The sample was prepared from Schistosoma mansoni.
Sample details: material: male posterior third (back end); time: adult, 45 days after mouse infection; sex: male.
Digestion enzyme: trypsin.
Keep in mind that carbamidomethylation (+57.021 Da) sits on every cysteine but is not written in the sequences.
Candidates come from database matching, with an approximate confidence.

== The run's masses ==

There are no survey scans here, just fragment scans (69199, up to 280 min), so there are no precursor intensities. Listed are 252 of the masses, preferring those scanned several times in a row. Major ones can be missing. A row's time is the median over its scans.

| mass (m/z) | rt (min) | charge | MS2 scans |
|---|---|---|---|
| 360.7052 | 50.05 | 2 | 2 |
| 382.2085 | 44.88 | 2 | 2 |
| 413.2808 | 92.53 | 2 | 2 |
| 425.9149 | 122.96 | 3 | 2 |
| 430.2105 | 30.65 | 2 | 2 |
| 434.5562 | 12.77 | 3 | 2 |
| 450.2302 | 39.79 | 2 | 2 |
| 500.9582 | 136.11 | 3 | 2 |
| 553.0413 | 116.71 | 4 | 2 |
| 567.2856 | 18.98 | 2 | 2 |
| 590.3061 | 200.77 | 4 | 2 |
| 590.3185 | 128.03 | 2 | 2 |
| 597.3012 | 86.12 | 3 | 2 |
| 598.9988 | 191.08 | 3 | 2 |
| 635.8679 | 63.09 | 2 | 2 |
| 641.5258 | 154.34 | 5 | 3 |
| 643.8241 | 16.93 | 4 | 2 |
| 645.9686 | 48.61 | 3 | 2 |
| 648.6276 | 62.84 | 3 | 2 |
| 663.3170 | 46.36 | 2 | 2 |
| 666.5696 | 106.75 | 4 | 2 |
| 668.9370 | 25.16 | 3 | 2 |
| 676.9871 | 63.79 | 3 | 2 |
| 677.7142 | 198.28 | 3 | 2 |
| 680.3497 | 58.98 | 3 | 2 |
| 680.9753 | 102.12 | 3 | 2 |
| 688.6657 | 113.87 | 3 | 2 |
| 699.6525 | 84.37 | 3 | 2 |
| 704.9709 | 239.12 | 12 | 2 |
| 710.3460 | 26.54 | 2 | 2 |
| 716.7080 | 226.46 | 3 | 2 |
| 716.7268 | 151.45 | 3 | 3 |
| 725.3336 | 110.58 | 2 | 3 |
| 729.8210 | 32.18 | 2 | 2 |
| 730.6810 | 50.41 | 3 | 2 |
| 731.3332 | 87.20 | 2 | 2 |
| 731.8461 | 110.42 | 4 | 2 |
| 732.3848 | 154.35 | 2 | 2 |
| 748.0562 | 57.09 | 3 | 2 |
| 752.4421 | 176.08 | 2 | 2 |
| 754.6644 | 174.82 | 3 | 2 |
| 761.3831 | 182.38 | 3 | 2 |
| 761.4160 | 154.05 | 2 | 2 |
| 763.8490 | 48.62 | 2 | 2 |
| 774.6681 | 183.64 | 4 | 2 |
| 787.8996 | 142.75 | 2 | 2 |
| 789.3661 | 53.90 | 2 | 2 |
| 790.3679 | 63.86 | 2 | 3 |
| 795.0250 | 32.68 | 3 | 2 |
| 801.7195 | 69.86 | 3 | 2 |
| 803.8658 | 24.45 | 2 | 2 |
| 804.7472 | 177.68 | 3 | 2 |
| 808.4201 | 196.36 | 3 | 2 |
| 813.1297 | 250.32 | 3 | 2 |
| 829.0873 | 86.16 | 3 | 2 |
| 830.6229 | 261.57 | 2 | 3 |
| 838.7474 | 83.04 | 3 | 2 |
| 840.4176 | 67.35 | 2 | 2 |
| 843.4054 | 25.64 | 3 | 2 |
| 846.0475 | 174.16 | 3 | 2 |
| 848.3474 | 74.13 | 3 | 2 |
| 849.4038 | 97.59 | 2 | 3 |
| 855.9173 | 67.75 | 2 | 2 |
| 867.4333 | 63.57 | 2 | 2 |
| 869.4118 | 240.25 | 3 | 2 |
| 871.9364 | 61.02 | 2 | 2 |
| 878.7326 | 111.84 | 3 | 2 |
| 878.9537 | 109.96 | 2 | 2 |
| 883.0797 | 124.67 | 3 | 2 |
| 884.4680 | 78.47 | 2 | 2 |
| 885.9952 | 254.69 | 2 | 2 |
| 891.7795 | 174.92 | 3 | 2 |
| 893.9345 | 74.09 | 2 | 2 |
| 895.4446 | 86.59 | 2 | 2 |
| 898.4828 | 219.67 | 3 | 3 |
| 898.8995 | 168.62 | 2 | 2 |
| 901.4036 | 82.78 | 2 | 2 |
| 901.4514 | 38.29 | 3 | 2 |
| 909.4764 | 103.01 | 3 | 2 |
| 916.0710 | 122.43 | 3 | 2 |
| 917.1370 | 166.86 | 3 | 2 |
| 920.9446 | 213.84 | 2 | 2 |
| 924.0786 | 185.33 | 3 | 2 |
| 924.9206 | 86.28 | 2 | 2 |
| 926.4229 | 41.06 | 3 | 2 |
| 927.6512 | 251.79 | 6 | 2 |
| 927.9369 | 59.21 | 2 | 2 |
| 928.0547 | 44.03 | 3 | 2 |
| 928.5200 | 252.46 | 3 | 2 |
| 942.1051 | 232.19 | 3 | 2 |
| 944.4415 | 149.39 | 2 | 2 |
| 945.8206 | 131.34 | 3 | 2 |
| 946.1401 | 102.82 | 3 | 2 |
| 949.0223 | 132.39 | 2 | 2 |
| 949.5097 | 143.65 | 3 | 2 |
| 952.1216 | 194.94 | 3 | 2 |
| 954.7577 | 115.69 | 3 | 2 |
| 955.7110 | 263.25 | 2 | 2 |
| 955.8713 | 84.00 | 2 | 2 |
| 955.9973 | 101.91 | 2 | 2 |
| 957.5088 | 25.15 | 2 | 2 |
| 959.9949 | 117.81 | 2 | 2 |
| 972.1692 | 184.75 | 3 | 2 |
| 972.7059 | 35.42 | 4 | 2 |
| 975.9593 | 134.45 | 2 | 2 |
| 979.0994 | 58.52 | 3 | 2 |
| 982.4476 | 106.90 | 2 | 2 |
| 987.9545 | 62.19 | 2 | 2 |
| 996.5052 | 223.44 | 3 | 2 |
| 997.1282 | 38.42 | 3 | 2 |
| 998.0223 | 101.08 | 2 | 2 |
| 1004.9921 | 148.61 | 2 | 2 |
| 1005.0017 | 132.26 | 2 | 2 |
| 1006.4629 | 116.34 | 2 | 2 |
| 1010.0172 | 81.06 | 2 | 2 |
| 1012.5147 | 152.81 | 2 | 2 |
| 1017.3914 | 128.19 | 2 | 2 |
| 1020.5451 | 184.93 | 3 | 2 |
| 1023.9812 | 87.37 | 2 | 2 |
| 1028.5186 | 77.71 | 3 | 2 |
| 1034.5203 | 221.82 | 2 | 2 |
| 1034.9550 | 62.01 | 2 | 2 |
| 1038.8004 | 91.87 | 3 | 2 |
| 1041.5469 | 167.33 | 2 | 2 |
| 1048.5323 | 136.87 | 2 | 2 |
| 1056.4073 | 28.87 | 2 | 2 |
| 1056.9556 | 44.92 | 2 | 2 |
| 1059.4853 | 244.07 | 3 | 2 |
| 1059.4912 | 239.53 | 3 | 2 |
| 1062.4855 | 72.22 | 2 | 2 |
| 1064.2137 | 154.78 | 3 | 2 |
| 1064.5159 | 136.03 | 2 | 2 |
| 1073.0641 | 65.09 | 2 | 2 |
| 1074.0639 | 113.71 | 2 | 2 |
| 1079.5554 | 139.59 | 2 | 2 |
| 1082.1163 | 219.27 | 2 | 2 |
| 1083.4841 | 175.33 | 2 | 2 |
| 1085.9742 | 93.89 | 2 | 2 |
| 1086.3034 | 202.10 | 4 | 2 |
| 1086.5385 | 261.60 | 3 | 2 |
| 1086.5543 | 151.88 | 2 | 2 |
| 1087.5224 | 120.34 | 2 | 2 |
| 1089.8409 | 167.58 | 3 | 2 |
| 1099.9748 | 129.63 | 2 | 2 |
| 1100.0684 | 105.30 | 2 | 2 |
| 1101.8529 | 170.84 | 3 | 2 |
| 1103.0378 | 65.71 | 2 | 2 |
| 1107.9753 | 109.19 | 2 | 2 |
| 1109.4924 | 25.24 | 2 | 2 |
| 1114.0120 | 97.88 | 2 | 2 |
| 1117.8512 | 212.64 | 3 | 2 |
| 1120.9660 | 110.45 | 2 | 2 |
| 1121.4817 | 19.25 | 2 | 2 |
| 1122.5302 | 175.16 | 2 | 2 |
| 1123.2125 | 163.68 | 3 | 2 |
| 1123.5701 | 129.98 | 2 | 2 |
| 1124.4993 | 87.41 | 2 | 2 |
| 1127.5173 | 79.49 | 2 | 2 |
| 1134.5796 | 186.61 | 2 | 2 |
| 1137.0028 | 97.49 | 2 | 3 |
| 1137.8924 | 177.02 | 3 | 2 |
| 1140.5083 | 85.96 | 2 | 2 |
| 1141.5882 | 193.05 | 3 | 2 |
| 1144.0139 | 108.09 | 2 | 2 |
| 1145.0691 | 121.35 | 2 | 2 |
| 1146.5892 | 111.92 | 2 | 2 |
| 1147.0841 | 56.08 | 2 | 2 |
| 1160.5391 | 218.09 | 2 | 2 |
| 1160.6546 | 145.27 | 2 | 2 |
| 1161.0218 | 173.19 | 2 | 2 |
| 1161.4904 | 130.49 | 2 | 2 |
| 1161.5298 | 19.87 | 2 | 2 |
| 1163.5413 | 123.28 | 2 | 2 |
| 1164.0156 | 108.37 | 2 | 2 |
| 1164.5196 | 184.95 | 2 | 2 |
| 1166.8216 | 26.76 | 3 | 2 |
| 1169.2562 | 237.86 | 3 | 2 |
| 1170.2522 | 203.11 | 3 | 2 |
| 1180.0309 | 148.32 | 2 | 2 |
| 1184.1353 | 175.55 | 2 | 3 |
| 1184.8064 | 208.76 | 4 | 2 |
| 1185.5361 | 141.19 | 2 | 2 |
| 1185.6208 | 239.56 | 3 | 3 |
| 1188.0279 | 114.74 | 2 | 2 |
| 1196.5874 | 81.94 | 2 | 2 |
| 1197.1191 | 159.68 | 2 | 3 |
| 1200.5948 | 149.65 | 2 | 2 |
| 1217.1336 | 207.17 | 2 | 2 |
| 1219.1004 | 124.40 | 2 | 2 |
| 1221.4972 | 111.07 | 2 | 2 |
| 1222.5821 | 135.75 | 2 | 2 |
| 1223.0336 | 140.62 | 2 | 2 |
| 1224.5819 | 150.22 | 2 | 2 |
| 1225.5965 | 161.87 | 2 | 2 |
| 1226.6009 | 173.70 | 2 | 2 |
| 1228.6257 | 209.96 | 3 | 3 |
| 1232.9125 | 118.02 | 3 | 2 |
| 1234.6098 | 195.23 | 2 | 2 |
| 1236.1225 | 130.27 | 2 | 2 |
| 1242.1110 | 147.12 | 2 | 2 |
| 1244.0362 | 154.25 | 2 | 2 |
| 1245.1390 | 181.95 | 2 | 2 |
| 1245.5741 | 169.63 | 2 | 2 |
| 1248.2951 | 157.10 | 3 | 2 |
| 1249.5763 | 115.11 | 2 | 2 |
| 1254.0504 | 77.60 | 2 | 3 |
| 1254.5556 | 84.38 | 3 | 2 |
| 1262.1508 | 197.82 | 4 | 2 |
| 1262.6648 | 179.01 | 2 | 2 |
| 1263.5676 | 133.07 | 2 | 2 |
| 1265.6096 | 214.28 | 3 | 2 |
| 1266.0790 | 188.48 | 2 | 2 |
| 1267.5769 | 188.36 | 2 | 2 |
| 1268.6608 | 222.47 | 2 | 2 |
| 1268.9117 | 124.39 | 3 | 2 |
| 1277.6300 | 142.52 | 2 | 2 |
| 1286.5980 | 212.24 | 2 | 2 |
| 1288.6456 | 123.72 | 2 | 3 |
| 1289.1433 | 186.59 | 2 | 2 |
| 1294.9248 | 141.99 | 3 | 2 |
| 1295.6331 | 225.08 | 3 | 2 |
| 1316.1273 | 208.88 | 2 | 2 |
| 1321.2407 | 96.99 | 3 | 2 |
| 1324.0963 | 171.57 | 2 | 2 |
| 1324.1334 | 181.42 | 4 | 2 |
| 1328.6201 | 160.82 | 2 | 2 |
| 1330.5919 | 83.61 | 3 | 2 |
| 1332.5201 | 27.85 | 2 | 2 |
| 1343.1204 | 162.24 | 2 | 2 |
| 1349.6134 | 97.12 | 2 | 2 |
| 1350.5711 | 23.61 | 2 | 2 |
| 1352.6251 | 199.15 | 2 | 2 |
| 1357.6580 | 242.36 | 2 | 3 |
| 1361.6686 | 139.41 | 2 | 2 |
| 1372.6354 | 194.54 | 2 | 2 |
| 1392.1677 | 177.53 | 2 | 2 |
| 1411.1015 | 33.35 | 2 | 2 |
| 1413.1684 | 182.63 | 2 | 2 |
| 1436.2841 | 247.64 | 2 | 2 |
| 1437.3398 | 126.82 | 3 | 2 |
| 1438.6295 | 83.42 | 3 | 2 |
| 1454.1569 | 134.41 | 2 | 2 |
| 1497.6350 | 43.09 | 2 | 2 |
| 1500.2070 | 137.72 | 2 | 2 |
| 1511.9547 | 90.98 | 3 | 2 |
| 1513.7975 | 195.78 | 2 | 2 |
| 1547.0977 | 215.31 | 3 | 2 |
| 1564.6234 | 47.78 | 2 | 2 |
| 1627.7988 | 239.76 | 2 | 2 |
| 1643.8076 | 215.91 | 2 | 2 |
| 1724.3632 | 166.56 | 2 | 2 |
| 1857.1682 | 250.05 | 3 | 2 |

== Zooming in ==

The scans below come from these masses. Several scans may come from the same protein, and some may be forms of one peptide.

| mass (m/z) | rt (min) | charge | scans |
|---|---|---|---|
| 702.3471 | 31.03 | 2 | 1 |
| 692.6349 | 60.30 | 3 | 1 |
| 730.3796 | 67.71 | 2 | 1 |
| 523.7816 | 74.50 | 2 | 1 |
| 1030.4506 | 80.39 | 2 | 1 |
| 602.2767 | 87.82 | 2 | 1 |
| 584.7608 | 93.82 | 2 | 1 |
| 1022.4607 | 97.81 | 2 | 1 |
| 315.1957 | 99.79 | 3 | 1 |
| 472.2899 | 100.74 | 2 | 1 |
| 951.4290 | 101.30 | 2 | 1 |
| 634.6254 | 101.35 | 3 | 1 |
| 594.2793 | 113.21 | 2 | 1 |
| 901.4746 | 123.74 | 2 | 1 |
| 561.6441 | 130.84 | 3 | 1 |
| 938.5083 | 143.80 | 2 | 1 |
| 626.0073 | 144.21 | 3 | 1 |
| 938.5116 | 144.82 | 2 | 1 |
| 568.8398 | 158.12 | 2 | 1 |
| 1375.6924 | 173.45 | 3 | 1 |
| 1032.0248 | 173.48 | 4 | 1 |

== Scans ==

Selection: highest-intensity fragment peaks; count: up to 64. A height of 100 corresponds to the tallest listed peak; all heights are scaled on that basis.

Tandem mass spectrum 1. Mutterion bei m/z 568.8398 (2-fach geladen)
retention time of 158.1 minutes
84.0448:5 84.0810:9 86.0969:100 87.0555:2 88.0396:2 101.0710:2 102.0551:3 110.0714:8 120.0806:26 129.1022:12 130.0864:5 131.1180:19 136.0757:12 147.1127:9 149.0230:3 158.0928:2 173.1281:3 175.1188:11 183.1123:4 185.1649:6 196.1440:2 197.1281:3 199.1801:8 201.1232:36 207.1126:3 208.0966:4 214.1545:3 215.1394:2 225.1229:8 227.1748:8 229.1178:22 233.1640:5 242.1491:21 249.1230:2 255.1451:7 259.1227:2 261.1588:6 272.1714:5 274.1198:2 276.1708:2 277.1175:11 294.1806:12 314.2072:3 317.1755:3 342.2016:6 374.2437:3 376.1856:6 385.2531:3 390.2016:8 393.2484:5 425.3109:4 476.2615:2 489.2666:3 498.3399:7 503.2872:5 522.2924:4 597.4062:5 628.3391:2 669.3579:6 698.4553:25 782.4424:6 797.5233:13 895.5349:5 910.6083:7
Likeliest peptide: LQILFEVFK (prob. 99%)
Source protein: Family C2 unassigned peptidase (C02 family) (A0A3Q0KJ03)
Assignments: [(84.0448, "imm(E-H2O)"), (84.0810, "imm(K-NH3)"), (86.0969, "imm(L/I)"), (101.0710, "imm(Q)"), (102.0551, "imm(E)"), (120.0806, "imm(F)"), (129.1022, "y1-H2O"), (130.0864, "y1-NH3"), (147.1127, "y1"), (214.1545, "a2"), (225.1229, "b2-NH3"), (242.1491, "b2"), (276.1708, "y2-H2O"), (294.1806, "y2"), (374.2437, "ILF internal"), (376.1856, "FEV internal"), (390.2016, "LFE internal"), (393.2484, "y3"), (489.2666, "LFEV internal"), (503.2872, "y8-H2O 2+"), (522.2924, "y4"), (669.3579, "y5"), (782.4424, "y6"), (895.5349, "y7")]

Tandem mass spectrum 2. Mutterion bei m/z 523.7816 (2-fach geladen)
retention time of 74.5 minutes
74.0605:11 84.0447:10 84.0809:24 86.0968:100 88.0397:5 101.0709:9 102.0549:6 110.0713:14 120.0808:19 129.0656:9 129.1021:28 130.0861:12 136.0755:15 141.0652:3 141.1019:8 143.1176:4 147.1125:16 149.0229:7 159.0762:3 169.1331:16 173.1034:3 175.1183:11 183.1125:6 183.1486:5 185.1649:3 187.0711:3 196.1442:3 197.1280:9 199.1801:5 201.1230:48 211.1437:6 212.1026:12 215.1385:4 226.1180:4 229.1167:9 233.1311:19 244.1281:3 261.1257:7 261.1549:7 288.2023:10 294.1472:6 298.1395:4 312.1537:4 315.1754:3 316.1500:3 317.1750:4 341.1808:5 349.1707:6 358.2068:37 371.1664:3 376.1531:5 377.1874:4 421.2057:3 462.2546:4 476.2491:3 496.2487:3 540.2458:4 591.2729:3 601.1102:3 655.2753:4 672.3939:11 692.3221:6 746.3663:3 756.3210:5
Likeliest peptide: M(ox)LDISIPNK (prob. 99%)
Source protein: Family C2 unassigned peptidase (C02 family) (A0A3Q0KJ03)
Assignments: [(84.0809, "imm(K-NH3)"), (86.0968, "imm(L/I)"), (88.0397, "imm(D)"), (129.1021, "y1-H2O"), (130.0861, "y1-NH3"), (147.1125, "y1"), (197.1280, "b2-CH4SO"), (233.1311, "a2"), (244.1281, "y2-NH3"), (261.1257, "b2"), (261.1549, "y2"), (298.1395, "DIS-H2O internal"), (312.1537, "b3-CH4SO"), (316.1500, "DIS internal"), (341.1808, "y3-NH3"), (358.2068, "y3"), (376.1531, "b3")]

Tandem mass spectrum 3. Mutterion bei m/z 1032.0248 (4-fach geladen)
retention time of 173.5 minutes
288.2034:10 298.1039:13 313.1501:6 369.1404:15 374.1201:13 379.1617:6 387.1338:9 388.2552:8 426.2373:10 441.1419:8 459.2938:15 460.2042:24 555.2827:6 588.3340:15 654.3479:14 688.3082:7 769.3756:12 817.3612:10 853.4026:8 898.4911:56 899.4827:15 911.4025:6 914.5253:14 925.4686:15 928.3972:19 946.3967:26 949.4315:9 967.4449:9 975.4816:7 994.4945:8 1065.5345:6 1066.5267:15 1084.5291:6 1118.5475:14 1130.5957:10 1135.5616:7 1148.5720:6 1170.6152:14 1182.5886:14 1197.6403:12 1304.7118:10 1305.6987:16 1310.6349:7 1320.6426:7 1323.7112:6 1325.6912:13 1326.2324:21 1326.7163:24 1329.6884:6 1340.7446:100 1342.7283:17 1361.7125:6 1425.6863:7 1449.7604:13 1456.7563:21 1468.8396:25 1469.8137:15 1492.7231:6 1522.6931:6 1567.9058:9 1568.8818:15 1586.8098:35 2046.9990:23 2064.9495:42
Likeliest peptide: TTQELDEEIGETEPTLNLDDNTVVKPLTDVQVEALQK (prob. 90%)
Source protein: Family C2 unassigned peptidase (C02 family) (A0A3Q0KJ03)
Assignments: [(313.1501, "b3-H2O"), (374.1201, "DEE internal"), (388.2552, "y3"), (426.2373, "PTLN internal"), (459.2938, "y4"), (460.2042, "b4"), (555.2827, "b5-H2O"), (588.3340, "y5"), (654.3479, "PTLNLD internal"), (688.3082, "b6"), (817.3612, "b7"), (914.5253, "y8"), (928.3972, "b8-H2O"), (946.3967, "b8"), (1130.5957, "y10"), (1323.7112, "y12-NH3"), (1340.7446, "y12"), (1468.8396, "y13"), (1567.9058, "y14")]

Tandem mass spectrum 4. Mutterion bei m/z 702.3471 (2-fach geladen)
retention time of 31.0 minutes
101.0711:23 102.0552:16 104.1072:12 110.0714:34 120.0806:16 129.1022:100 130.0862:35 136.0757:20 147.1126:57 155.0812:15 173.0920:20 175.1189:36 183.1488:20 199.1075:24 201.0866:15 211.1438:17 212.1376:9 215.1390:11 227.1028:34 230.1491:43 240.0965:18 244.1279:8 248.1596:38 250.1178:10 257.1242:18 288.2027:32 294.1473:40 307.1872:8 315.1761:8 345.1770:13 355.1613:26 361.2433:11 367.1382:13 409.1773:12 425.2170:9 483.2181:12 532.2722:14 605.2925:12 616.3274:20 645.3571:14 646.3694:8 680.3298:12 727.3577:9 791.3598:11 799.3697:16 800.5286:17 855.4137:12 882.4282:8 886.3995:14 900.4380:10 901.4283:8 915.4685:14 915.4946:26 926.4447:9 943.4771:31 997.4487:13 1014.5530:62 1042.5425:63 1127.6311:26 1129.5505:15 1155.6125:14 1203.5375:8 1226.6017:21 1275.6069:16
Likeliest peptide: LPEQQQGTLDM(ox)K (prob. 99%)
Source protein: Family C2 unassigned peptidase (C02 family) (A0A3Q0KJ03)
Assignments: [(101.0711, "imm(Q)"), (102.0552, "imm(E)"), (129.1022, "y1-H2O"), (130.0862, "y1-NH3"), (147.1126, "y1"), (183.1488, "a2"), (211.1438, "b2"), (230.1491, "y2-CH4SO"), (294.1473, "y2"), (345.1770, "y3-CH4SO"), (409.1773, "y3"), (605.2925, "y5-H2O"), (616.3274, "y6-CH4SO"), (680.3298, "y6"), (791.3598, "y7-NH3"), (882.4282, "b8"), (1129.5505, "y10-CH4SO"), (1226.6017, "y11-CH4SO")]

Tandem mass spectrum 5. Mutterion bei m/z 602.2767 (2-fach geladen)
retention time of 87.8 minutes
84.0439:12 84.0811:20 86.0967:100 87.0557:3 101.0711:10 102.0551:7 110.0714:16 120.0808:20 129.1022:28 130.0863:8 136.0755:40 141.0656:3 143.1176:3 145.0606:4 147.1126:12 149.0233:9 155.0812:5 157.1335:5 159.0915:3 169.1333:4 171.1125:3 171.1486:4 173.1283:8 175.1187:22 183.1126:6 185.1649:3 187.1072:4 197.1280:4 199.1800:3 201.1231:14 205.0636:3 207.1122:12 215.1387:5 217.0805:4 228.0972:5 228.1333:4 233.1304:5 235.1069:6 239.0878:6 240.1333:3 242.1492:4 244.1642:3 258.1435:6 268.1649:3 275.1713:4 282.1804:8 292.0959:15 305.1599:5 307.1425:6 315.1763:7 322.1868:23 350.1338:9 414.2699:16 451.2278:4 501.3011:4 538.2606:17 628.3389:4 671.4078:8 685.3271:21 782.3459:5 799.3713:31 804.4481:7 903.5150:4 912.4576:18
Likeliest peptide: SGM(ox)LNFSEFR (prob. 99%)
Source protein: Family C2 unassigned peptidase (C02 family) (A0A3Q0KJ03)
Assignments: [(84.0439, "imm(E-H2O)"), (86.0967, "imm(L/I)"), (87.0557, "imm(N)"), (102.0551, "imm(E)"), (120.0808, "imm(F)"), (145.0606, "b2"), (175.1187, "y1"), (205.0636, "GM(ox) internal"), (207.1122, "FS-CO internal"), (217.0805, "SE internal"), (228.0972, "b3-CH4SO"), (228.1333, "LN internal"), (235.1069, "FS internal"), (292.0959, "b3"), (305.1599, "y2-NH3"), (322.1868, "y2"), (451.2278, "y3"), (538.2606, "y4"), (685.3271, "y5"), (782.3459, "y6-NH3"), (799.3713, "y6"), (912.4576, "y7")]

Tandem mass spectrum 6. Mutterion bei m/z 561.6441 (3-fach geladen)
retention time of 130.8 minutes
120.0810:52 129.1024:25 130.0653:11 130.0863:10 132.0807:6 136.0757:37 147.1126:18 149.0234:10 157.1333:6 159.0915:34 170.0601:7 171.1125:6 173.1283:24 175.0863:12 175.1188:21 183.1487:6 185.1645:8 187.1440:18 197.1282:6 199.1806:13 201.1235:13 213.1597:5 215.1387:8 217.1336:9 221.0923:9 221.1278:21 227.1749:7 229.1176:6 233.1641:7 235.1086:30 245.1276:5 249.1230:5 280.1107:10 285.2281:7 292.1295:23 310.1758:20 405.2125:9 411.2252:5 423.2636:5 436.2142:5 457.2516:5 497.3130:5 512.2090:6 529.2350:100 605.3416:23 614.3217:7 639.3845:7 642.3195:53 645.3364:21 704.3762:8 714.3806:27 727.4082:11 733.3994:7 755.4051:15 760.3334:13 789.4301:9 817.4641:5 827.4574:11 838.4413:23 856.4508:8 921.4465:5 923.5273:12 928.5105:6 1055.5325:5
Likeliest peptide: REGADLLTIGYAIYK (prob. 99%)
Source protein: Family C2 unassigned peptidase (C02 family) (A0A3Q0KJ03)
Assignments: [(129.1024, "y1-H2O"), (130.0863, "y1-NH3"), (136.0757, "imm(Y)"), (147.1126, "y1"), (292.1295, "GYA internal"), (310.1758, "y2"), (405.2125, "IGYA internal"), (423.2636, "y3"), (512.2090, "b5-NH3"), (529.2350, "b5"), (614.3217, "a6"), (642.3195, "b6"), (714.3806, "y6"), (727.4082, "a7"), (755.4051, "b7"), (827.4574, "y7"), (838.4413, "b8-H2O"), (856.4508, "b8"), (928.5105, "y8")]

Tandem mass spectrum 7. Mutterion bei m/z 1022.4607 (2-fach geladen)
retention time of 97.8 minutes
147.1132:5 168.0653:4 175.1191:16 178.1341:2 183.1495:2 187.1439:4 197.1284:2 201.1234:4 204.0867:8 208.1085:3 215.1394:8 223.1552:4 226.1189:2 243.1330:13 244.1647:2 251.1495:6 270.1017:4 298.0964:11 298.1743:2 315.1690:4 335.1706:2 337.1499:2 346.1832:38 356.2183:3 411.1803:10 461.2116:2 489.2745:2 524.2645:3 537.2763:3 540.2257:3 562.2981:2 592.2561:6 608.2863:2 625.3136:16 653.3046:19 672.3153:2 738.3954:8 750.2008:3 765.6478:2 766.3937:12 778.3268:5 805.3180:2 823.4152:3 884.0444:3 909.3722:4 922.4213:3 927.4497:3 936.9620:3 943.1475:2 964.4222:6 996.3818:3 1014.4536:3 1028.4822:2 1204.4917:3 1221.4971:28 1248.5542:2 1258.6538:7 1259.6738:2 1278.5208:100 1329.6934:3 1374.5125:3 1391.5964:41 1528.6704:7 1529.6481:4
Likeliest peptide: LEICHLGPQSMGEMDGNR (prob. 99%)
Source protein: Family C2 unassigned peptidase (C02 family) (A0A3Q0KJ03)
Assignments: [(175.1191, "y1"), (215.1394, "a2"), (223.1552, "HL-CO internal"), (226.1189, "PQ internal"), (243.1330, "b2"), (251.1495, "HL internal"), (270.1017, "CH-CO internal"), (298.0964, "CH internal"), (346.1832, "y3"), (356.2183, "b3"), (411.1803, "ICH internal"), (461.2116, "y4"), (524.2645, "ICHL internal"), (540.2257, "EICH internal"), (592.2561, "y5"), (625.3136, "a5"), (653.3046, "b5"), (738.3954, "a6"), (766.3937, "b6"), (778.3268, "y7"), (823.4152, "b7"), (909.3722, "y8"), (996.3818, "y9"), (1204.4917, "y11-NH3"), (1221.4971, "y11"), (1278.5208, "y12"), (1391.5964, "y13"), (1528.6704, "y14")]

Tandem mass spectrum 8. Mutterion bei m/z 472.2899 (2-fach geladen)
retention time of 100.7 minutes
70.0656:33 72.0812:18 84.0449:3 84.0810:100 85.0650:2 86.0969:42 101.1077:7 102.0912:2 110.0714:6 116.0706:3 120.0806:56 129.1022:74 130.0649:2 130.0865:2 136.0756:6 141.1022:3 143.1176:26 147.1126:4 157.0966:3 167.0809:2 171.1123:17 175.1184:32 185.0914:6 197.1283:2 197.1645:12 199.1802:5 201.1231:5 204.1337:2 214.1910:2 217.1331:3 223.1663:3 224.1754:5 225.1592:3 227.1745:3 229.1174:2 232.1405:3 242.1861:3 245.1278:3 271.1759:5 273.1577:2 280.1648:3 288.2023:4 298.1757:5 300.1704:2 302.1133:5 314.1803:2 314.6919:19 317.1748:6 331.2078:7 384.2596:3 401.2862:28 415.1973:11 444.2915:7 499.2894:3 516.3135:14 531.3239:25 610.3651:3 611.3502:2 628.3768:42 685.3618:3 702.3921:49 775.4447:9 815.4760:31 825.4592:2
Likeliest peptide: KLWDLLR (prob. 99%)
Source protein: Family C2 unassigned peptidase (C02 family) (A0A3Q0KJ03)
Assignments: [(84.0810, "imm(K-NH3)"), (86.0969, "imm(L/I)"), (101.1077, "a1"), (175.1184, "y1"), (214.1910, "a2"), (224.1754, "b2-H2O"), (225.1592, "b2-NH3"), (242.1861, "b2"), (271.1759, "y2-NH3"), (288.2023, "y2"), (384.2596, "y3-NH3"), (401.2862, "y3"), (415.1973, "LWD internal"), (499.2894, "y4-NH3"), (516.3135, "y4"), (685.3618, "y5-NH3"), (702.3921, "y5"), (815.4760, "y6")]

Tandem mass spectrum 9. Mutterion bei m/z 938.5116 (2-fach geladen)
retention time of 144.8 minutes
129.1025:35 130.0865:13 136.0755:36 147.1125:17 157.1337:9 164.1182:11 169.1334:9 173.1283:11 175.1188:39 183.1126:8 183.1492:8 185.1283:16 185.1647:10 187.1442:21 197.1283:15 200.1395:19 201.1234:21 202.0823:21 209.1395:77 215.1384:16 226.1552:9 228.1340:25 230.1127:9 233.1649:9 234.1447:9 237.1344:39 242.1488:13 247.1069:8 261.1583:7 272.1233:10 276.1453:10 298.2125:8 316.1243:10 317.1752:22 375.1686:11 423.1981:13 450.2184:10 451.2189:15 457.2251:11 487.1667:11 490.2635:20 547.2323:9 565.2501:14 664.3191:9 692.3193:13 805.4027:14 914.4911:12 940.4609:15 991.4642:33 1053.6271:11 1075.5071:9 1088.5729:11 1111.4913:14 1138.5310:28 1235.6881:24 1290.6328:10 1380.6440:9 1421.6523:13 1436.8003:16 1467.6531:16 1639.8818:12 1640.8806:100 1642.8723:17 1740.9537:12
Likeliest peptide: HVGFSINNATFSTLVLR (prob. 90%)
Source protein: Family C2 unassigned peptidase (C02 family) (A0A3Q0KJ03)
Assignments: [(175.1188, "y1"), (209.1395, "a2"), (237.1344, "b2"), (276.1453, "b3-H2O"), (940.4609, "b9"), (1639.8818, "y15")]

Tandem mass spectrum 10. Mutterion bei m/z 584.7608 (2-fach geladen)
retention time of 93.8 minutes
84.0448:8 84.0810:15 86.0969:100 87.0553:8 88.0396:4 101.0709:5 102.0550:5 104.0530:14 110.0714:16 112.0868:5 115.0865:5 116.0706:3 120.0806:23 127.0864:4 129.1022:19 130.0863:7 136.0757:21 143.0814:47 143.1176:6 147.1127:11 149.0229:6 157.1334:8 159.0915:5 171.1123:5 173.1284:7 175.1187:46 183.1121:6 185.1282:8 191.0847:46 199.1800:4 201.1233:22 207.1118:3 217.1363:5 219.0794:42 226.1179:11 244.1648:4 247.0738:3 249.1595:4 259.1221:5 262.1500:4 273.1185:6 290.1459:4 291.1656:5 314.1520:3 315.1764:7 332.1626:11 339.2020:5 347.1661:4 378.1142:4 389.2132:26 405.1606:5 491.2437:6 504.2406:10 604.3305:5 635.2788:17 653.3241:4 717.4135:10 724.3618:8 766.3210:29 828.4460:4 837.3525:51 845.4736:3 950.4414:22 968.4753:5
Likeliest peptide: SMIAMMDVDR (prob. 99%)
Source protein: Family C2 unassigned peptidase (C02 family) (A0A3Q0KJ03)
Assignments: [(86.0969, "imm(L/I)"), (88.0396, "imm(D)"), (104.0530, "imm(M)"), (112.0868, "imm(R-NH3)"), (157.1334, "IA-CO internal"), (175.1187, "y1"), (185.1282, "IA internal"), (191.0847, "a2"), (219.0794, "b2"), (247.0738, "MD internal"), (273.1185, "y2-NH3"), (290.1459, "y2"), (314.1520, "b3-H2O"), (332.1626, "b3"), (378.1142, "MMD internal"), (389.2132, "y3"), (504.2406, "y4"), (635.2788, "y5"), (766.3210, "y6"), (837.3525, "y7"), (950.4414, "y8")]

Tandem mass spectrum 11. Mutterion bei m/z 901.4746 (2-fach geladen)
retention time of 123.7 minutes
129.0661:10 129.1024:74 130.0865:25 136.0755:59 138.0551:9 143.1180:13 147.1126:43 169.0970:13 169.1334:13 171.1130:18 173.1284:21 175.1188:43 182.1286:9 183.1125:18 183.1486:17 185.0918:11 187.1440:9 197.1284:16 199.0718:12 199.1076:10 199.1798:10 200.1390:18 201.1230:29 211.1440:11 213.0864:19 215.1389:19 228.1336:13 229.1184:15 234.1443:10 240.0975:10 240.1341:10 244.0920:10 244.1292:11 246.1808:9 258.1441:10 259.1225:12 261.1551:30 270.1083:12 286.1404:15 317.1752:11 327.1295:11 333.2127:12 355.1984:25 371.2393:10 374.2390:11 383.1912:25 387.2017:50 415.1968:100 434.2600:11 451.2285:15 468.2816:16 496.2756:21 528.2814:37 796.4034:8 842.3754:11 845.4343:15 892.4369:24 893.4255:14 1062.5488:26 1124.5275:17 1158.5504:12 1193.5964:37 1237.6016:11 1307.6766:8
Likeliest peptide: LPN(deam)GLIMGHAYSITSVK (prob. 95%)
Source protein: Family C2 unassigned peptidase (C02 family) (A0A3Q0KJ03)
Assignments: [(129.1024, "y1-H2O"), (130.0865, "y1-NH3"), (136.0755, "imm(Y)"), (147.1126, "y1"), (183.1486, "a2"), (211.1440, "b2"), (246.1808, "y2"), (270.1083, "PN(deam)G internal"), (286.1404, "N(deam)GL internal"), (333.2127, "y3"), (355.1984, "a4"), (383.1912, "b4"), (434.2600, "y4"), (468.2816, "a5"), (496.2756, "b5"), (796.4034, "y15 2+"), (1062.5488, "y10"), (1193.5964, "y11"), (1237.6016, "b12-H2O")]

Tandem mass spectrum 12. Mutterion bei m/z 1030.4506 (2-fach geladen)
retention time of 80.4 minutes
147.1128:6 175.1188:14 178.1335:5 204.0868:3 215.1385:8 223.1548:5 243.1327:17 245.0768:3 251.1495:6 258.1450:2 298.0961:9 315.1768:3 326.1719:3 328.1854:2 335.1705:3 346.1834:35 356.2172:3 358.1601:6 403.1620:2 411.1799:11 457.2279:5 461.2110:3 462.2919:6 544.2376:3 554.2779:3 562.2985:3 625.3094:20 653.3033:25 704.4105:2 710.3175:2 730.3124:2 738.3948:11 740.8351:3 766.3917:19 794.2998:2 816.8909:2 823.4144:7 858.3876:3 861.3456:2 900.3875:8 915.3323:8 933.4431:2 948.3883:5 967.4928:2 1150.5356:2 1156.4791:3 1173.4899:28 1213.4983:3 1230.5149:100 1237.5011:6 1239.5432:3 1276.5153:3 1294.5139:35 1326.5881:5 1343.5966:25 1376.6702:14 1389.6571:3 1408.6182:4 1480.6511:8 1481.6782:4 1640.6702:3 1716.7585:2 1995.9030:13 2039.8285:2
Compared with scan 7, this peptide measures about 15.98 Da heavier. The peaks in common include scan 7's b2, b3, b5, b6, b7, y1, y3 and y4. Shifted by that mass: scan 7's y7 to 794.2998, y11 to 1237.5011, y12 to 1294.5139.
Likeliest peptide: LEICHLGPQSMGEM(ox)DGNR (prob. 65%) / LEICHLGPQSM(ox)GEMDGNR (prob. 35%)
The site of the modification is ambiguous.
Source protein: Family C2 unassigned peptidase (C02 family) (A0A3Q0KJ03)
Assignments, taking the likeliest candidate: [(175.1188, "y1"), (215.1385, "a2"), (243.1327, "b2"), (346.1834, "y3"), (356.2172, "b3"), (403.1620, "EIC internal"), (411.1799, "ICH internal"), (461.2110, "y4"), (625.3094, "a5"), (653.3033, "b5"), (730.3124, "y7-CH4SO"), (738.3948, "a6"), (766.3917, "b6"), (794.2998, "y7"), (823.4144, "b7"), (861.3456, "y8-CH4SO"), (900.3875, "y16-H2O 2+"), (948.3883, "y9-CH4SO"), (1173.4899, "y11-CH4SO"), (1230.5149, "y12-CH4SO"), (1237.5011, "y11"), (1276.5153, "y12-H2O"), (1294.5139, "y12"), (1343.5966, "y13-CH4SO"), (1480.6511, "y14-CH4SO")]

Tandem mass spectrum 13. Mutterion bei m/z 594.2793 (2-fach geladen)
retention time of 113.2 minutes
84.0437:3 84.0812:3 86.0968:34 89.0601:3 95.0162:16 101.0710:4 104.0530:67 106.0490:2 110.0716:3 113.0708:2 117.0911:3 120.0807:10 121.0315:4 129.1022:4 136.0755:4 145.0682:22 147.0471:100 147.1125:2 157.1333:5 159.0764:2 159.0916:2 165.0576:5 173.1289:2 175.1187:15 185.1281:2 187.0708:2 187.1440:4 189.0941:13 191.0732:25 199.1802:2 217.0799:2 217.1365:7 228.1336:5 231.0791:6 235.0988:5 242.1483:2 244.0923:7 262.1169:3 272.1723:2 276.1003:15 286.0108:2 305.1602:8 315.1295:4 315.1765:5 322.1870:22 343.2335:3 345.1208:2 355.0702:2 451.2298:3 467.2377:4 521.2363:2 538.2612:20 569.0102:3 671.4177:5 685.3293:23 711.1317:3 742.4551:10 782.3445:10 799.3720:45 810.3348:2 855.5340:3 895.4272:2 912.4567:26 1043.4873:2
Compared with scan 5, the neutral mass is about 15.99 Da lighter. Recurring here: scan 5's y1, y2, y3, y4, y5, y6 and y7. Shifted by that mass: scan 5's b3 to 276.1003.
Likeliest peptide: SGMLNFSEFR (prob. 99%)
Source protein: Family C2 unassigned peptidase (C02 family) (A0A3Q0KJ03)
Assignments: [(84.0437, "imm(E-H2O)"), (86.0968, "imm(L/I)"), (104.0530, "imm(M)"), (120.0807, "imm(F)"), (175.1187, "y1"), (217.0799, "SE internal"), (228.1336, "LN internal"), (262.1169, "NF internal"), (276.1003, "b3"), (305.1602, "y2-NH3"), (322.1870, "y2"), (451.2298, "y3"), (521.2363, "y4-NH3"), (538.2612, "y4"), (685.3293, "y5"), (782.3445, "y6-NH3"), (799.3720, "y6"), (895.4272, "y7-NH3"), (912.4567, "y7"), (1043.4873, "y8")]

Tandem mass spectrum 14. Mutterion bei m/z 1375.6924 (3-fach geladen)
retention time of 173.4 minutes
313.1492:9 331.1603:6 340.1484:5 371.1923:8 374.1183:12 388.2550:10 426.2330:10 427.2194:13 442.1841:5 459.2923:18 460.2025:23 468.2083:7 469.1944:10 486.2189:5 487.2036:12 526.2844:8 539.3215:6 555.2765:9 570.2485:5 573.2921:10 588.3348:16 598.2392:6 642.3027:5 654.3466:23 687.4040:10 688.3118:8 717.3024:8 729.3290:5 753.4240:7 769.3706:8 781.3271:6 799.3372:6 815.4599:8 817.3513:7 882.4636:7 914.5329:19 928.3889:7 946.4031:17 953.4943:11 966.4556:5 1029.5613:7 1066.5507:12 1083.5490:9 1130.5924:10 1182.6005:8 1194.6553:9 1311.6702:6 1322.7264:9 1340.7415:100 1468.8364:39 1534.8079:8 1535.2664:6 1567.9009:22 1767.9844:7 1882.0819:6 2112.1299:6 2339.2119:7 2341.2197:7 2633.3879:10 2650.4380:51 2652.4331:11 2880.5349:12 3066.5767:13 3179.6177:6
The same neutral mass as scan 3, at another charge and at about the same time. Recurring here: that scan's y3, y4, y5, y8, y10, y12, y13 and y14.
Likeliest peptide: TTQELDEEIGETEPTLNLDDNTVVKPLTDVQVEALQK (prob. 99%)
Source protein: Family C2 unassigned peptidase (C02 family) (A0A3Q0KJ03)
Assignments: [(313.1492, "b3-H2O"), (331.1603, "b3"), (371.1923, "QEL internal"), (374.1183, "DEE internal"), (388.2550, "y3"), (426.2330, "PTLN internal"), (427.2194, "PLTD internal"), (459.2923, "y4"), (460.2025, "b4"), (486.2189, "QELD internal"), (487.2036, "ELDE internal"), (526.2844, "PLTDV internal"), (539.3215, "PTLNL internal"), (555.2765, "b5-H2O"), (573.2921, "b5"), (588.3348, "y5"), (654.3466, "PTLNLD internal"), (687.4040, "y6"), (688.3118, "b6"), (799.3372, "b7-H2O"), (815.4599, "y7"), (817.3513, "b7"), (914.5329, "y8"), (928.3889, "b8-H2O"), (946.4031, "b8"), (1029.5613, "y9"), (1130.5924, "y10"), (1322.7264, "y12-H2O"), (1340.7415, "y12"), (1468.8364, "y13"), (1567.9009, "y14"), (1882.0819, "y17"), (2112.1299, "y19"), (2339.2119, "y21"), (2633.3879, "y24-NH3"), (2650.4380, "y24"), (2880.5349, "y26"), (3066.5767, "y28"), (3179.6177, "y29")]

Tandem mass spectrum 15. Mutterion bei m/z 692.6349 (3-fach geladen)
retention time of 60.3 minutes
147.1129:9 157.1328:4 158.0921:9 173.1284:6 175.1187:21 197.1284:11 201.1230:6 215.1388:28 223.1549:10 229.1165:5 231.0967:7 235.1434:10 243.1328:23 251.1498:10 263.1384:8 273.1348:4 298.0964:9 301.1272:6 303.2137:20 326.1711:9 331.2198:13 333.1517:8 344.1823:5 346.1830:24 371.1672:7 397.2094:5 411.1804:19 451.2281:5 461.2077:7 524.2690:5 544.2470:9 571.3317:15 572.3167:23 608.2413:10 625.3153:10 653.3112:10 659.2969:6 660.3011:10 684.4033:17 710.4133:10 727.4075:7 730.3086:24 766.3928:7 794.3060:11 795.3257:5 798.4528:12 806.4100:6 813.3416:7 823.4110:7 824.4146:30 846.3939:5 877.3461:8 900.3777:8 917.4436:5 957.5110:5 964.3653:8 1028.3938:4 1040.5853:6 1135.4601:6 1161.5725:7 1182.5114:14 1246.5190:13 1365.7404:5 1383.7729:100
Relative to scan 7, the neutral mass is about 31.98 Da heavier. Recurring here: scan 7's b2, b5, b6, b7, y1, y3 and y4.
Likeliest peptide: LEICHLGPQSM(ox)GEM(ox)DGNR (prob. 99%)
Source protein: Family C2 unassigned peptidase (C02 family) (A0A3Q0KJ03)
Assignments: [(158.0921, "y1-NH3"), (175.1187, "y1"), (215.1388, "a2"), (243.1328, "b2"), (346.1830, "y3"), (411.1804, "ICH internal"), (461.2077, "y4"), (544.2470, "y5-CH4SO"), (608.2413, "y5"), (625.3153, "a5"), (653.3112, "b5"), (730.3086, "y7-CH4SO"), (766.3928, "b6"), (794.3060, "y7"), (823.4110, "b7"), (877.3461, "y8-CH4SO"), (1028.3938, "y9")]

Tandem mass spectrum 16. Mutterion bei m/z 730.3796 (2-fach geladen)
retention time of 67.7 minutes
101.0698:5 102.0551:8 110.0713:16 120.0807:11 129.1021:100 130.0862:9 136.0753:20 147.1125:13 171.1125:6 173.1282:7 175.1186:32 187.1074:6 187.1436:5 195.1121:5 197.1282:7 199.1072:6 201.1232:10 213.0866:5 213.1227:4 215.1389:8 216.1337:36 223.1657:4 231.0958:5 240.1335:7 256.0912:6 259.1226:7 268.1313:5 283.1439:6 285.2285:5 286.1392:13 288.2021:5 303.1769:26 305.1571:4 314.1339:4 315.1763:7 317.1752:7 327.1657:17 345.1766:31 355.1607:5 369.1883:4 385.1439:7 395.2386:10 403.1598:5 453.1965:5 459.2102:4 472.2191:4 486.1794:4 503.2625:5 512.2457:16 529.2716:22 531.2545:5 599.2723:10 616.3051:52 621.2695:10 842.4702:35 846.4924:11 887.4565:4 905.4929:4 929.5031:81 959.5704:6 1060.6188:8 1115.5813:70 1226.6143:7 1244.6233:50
Likeliest peptide: SKEWSLISPEQR (prob. 99%)
Source protein: Family C2 unassigned peptidase (C02 family) (A0A3Q0KJ03)
Assignments: [(101.0698, "imm(Q)"), (102.0551, "imm(E)"), (173.1282, "SL-CO internal"), (175.1186, "y1"), (199.1072, "b2-NH3"), (201.1232, "SL internal"), (216.1337, "b2"), (303.1769, "y2"), (314.1339, "SPE internal"), (327.1657, "b3-H2O"), (345.1766, "b3"), (355.1607, "PEQ internal"), (403.1598, "EWS internal"), (503.2625, "a4"), (512.2457, "y4-NH3"), (529.2716, "y4"), (531.2545, "b4"), (599.2723, "y5-NH3"), (616.3051, "y5"), (842.4702, "y7"), (929.5031, "y8"), (1115.5813, "y9"), (1226.6143, "y10-H2O"), (1244.6233, "y10")]

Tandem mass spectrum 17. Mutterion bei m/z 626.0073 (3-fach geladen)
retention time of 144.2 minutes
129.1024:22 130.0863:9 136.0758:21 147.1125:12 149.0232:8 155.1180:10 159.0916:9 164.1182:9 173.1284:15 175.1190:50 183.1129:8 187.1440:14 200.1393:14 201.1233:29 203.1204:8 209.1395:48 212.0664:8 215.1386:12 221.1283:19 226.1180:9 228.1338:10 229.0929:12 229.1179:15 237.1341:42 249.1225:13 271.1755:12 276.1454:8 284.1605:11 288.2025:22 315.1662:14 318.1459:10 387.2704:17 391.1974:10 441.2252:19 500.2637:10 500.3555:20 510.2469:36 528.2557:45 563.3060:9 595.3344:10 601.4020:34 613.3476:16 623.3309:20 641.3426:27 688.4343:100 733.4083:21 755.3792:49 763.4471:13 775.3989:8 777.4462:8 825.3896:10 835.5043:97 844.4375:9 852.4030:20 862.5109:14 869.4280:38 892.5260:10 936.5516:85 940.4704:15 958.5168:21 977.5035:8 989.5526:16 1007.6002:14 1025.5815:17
Same neutral mass as scan 9, in a different charge state. The peaks in common include that scan's b2, b9 and y1.
Likeliest peptide: HVGFSINNATFSTLVLR (prob. 99%)
Source protein: Family C2 unassigned peptidase (C02 family) (A0A3Q0KJ03)
Assignments: [(173.1284, "SI-CO internal"), (175.1190, "y1"), (183.1129, "SI-H2O internal"), (187.1440, "TL-CO internal"), (200.1393, "IN-CO internal"), (201.1233, "SI internal"), (209.1395, "a2"), (215.1386, "TL internal"), (221.1283, "TF-CO internal"), (228.1338, "IN internal"), (229.0929, "NN internal"), (237.1341, "b2"), (249.1225, "TF internal"), (271.1755, "y2-NH3"), (276.1454, "b3-H2O"), (288.2025, "y2"), (315.1662, "SIN internal"), (387.2704, "y3"), (391.1974, "VGFS internal"), (441.2252, "b4"), (500.2637, "a5"), (500.3555, "y4"), (510.2469, "b5-H2O"), (528.2557, "b5"), (601.4020, "y5"), (613.3476, "a6"), (623.3309, "b6-H2O"), (641.3426, "b6"), (688.4343, "y6"), (755.3792, "b7"), (835.5043, "y7"), (852.4030, "b8-NH3"), (869.4280, "b8"), (936.5516, "y8"), (940.4704, "b9"), (1007.6002, "y9")]

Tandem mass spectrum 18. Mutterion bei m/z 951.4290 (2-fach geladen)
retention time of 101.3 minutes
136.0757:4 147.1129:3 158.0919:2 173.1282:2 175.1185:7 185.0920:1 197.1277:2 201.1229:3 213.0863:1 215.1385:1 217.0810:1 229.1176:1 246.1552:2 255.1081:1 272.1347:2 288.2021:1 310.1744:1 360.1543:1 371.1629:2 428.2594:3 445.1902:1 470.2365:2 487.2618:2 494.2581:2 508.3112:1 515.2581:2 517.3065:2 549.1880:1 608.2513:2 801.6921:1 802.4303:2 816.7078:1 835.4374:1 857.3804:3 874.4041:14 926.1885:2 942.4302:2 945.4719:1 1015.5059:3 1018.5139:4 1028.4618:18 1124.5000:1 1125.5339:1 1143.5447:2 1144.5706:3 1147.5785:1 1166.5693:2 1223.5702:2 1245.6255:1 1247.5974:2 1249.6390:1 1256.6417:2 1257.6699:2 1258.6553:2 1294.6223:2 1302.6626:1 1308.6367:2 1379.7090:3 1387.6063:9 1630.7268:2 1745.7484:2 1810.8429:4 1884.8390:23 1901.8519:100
Likeliest peptide: RDGSVPFDSYVICCAR (prob. 90%)
Source protein: Family C2 unassigned peptidase (C02 family) (A0A3Q0KJ03)
Assignments: [(136.0757, "imm(Y)"), (158.0919, "y1-NH3"), (175.1185, "y1"), (246.1552, "y2"), (255.1081, "b2-NH3"), (272.1347, "b2"), (360.1543, "PFD internal"), (487.2618, "a5"), (515.2581, "b5"), (549.1880, "y4-NH3"), (857.3804, "b8-NH3"), (874.4041, "b8"), (942.4302, "prec-H2O 2+"), (1028.4618, "y8"), (1124.5000, "b10"), (1223.5702, "b11"), (1387.6063, "y11"), (1630.7268, "y14"), (1745.7484, "y15"), (1901.8519, "prec")]

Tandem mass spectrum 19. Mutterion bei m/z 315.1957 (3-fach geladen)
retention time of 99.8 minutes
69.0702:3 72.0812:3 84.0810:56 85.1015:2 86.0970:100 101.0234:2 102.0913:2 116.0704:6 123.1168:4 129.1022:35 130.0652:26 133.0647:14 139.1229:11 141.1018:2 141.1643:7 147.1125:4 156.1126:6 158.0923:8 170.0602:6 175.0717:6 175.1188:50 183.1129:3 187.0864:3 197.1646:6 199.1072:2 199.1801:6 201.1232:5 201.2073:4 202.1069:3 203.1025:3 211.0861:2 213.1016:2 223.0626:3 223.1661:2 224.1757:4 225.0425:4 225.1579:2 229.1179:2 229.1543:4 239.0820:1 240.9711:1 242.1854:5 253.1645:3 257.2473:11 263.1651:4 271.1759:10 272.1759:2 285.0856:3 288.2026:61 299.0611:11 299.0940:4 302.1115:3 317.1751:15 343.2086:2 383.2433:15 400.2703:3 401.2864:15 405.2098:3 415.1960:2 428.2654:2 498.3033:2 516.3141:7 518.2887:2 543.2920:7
Same neutral mass as scan 8, at another charge. Shared peaks include that scan's b2, y1, y2, y3 and y4.
Likeliest peptide: KLWDLLR (prob. 99%)
Source protein: Family C2 unassigned peptidase (C02 family) (A0A3Q0KJ03)
Assignments: [(84.0810, "imm(K-NH3)"), (86.0970, "imm(L/I)"), (158.0923, "y1-NH3"), (175.1188, "y1"), (201.1232, "DL-CO internal"), (224.1757, "b2-H2O"), (225.1579, "b2-NH3"), (229.1179, "DL internal"), (242.1854, "b2"), (271.1759, "y2-NH3"), (288.2026, "y2"), (302.1115, "WD internal"), (400.2703, "a3"), (401.2864, "y3"), (415.1960, "LWD internal"), (428.2654, "b3"), (498.3033, "y4-H2O"), (516.3141, "y4"), (543.2920, "b4")]

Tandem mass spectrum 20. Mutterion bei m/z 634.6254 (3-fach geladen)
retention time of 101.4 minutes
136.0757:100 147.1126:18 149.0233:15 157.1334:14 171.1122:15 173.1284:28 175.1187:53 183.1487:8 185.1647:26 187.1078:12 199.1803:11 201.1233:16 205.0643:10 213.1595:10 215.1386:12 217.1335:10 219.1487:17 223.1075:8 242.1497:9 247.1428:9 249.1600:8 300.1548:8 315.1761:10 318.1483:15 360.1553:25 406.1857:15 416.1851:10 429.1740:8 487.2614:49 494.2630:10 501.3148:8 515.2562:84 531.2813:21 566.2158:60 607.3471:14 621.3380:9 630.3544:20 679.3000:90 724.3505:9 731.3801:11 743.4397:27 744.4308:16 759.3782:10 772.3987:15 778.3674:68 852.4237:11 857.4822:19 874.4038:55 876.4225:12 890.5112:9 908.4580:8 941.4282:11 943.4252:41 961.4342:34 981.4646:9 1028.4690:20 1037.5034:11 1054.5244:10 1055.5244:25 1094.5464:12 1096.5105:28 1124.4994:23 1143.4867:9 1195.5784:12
Same neutral mass as scan 18, at another charge and at about the same time. Recurring here: that scan's b5, b8, b10, y1 and y8.
Likeliest peptide: RDGSVPFDSYVICCAR (prob. 99%)
Source protein: Family C2 unassigned peptidase (C02 family) (A0A3Q0KJ03)
Assignments: [(136.0757, "imm(Y)"), (175.1187, "y1"), (185.1647, "VI-CO internal"), (187.1078, "SV internal"), (213.1595, "VI internal"), (360.1553, "PFD internal"), (406.1857, "y3"), (416.1851, "b4"), (487.2614, "a5"), (515.2562, "b5"), (566.2158, "y4"), (679.3000, "y5"), (731.3801, "a7"), (759.3782, "b7"), (778.3674, "y6"), (874.4038, "b8"), (941.4282, "y7"), (943.4252, "b9-H2O"), (961.4342, "b9"), (1028.4690, "y8"), (1096.5105, "a10"), (1124.4994, "b10"), (1143.4867, "y9")]

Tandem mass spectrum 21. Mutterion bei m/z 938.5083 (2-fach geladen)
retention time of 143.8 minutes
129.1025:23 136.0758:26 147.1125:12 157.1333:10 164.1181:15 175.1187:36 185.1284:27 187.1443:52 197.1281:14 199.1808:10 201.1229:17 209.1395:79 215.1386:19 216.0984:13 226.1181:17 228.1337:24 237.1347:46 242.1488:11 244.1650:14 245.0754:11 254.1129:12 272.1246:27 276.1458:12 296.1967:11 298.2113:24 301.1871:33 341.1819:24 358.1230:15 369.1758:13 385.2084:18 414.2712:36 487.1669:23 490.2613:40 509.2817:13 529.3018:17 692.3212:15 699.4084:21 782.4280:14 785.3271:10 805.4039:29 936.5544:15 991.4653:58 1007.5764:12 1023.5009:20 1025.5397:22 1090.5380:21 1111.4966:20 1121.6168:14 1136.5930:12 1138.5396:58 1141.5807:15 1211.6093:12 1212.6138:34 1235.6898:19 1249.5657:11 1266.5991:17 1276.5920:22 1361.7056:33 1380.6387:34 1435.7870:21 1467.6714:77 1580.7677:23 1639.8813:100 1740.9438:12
Same neutral mass as scan 17, in a different charge state and at about the same time. Shared peaks include that scan's b2, y1 and y8.
Likeliest peptide: HVGFSINNATFSTLVLR (prob. 90%)
Source protein: Family C2 unassigned peptidase (C02 family) (A0A3Q0KJ03)
Assignments: [(175.1187, "y1"), (209.1395, "a2"), (237.1347, "b2"), (276.1458, "b3-H2O"), (936.5544, "y8"), (1007.5764, "y9"), (1023.5009, "b10-H2O"), (1121.6168, "y10"), (1235.6898, "y11"), (1435.7870, "y13"), (1639.8813, "y15")]

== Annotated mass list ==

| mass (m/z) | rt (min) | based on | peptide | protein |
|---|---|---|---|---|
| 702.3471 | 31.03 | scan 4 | LPEQQQGTLDM(ox)K | Family C2 unassigned peptidase (C02 family) (A0A3Q0KJ03) |
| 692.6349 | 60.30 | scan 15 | LEICHLGPQSM(ox)GEM(ox)DGNR | Family C2 unassigned peptidase (C02 family) (A0A3Q0KJ03) |
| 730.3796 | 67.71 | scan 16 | SKEWSLISPEQR | Family C2 unassigned peptidase (C02 family) (A0A3Q0KJ03) |
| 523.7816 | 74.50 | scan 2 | M(ox)LDISIPNK | Family C2 unassigned peptidase (C02 family) (A0A3Q0KJ03) |
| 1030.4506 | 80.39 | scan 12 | LEICHLGPQSMGEM(ox)DGNR (site uncertain) | Family C2 unassigned peptidase (C02 family) (A0A3Q0KJ03) |
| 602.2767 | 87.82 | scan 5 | SGM(ox)LNFSEFR | Family C2 unassigned peptidase (C02 family) (A0A3Q0KJ03) |
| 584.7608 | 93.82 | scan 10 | SMIAMMDVDR | Family C2 unassigned peptidase (C02 family) (A0A3Q0KJ03) |
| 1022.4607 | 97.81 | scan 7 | LEICHLGPQSMGEMDGNR | Family C2 unassigned peptidase (C02 family) (A0A3Q0KJ03) |
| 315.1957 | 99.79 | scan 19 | KLWDLLR | Family C2 unassigned peptidase (C02 family) (A0A3Q0KJ03) |
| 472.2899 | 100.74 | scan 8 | KLWDLLR | Family C2 unassigned peptidase (C02 family) (A0A3Q0KJ03) |
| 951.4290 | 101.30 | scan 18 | RDGSVPFDSYVICCAR | Family C2 unassigned peptidase (C02 family) (A0A3Q0KJ03) |
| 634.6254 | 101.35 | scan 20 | RDGSVPFDSYVICCAR | Family C2 unassigned peptidase (C02 family) (A0A3Q0KJ03) |
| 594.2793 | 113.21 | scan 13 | SGMLNFSEFR | Family C2 unassigned peptidase (C02 family) (A0A3Q0KJ03) |
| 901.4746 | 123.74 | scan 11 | LPN(deam)GLIMGHAYSITSVK | Family C2 unassigned peptidase (C02 family) (A0A3Q0KJ03) |
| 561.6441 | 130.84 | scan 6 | REGADLLTIGYAIYK | Family C2 unassigned peptidase (C02 family) (A0A3Q0KJ03) |
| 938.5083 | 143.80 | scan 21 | HVGFSINNATFSTLVLR | Family C2 unassigned peptidase (C02 family) (A0A3Q0KJ03) |
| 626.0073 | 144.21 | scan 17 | HVGFSINNATFSTLVLR | Family C2 unassigned peptidase (C02 family) (A0A3Q0KJ03) |
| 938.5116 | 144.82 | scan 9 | HVGFSINNATFSTLVLR | Family C2 unassigned peptidase (C02 family) (A0A3Q0KJ03) |
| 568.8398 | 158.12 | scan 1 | LQILFEVFK | Family C2 unassigned peptidase (C02 family) (A0A3Q0KJ03) |
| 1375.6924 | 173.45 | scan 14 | TTQELDEEIGETEPTLNLDDNTVVKPLTDVQVEALQK | Family C2 unassigned peptidase (C02 family) (A0A3Q0KJ03) |
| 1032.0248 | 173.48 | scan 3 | TTQELDEEIGETEPTLNLDDNTVVKPLTDVQVEALQK | Family C2 unassigned peptidase (C02 family) (A0A3Q0KJ03) |

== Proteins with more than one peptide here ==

- Scans 1, 2, 3, 4, 5, 6, 7, 8, 9, 10, 11, 12, 13, 14, 15, 16, 17, 18, 19, 20 and 21: 13 peptides of Family C2 unassigned peptidase (C02 family) (A0A3Q0KJ03). These scans cover residues 325-350, 377-388, 415-432, 497-523, 580-616, 657-683, 711-727 and 731-755 of its 779 residues.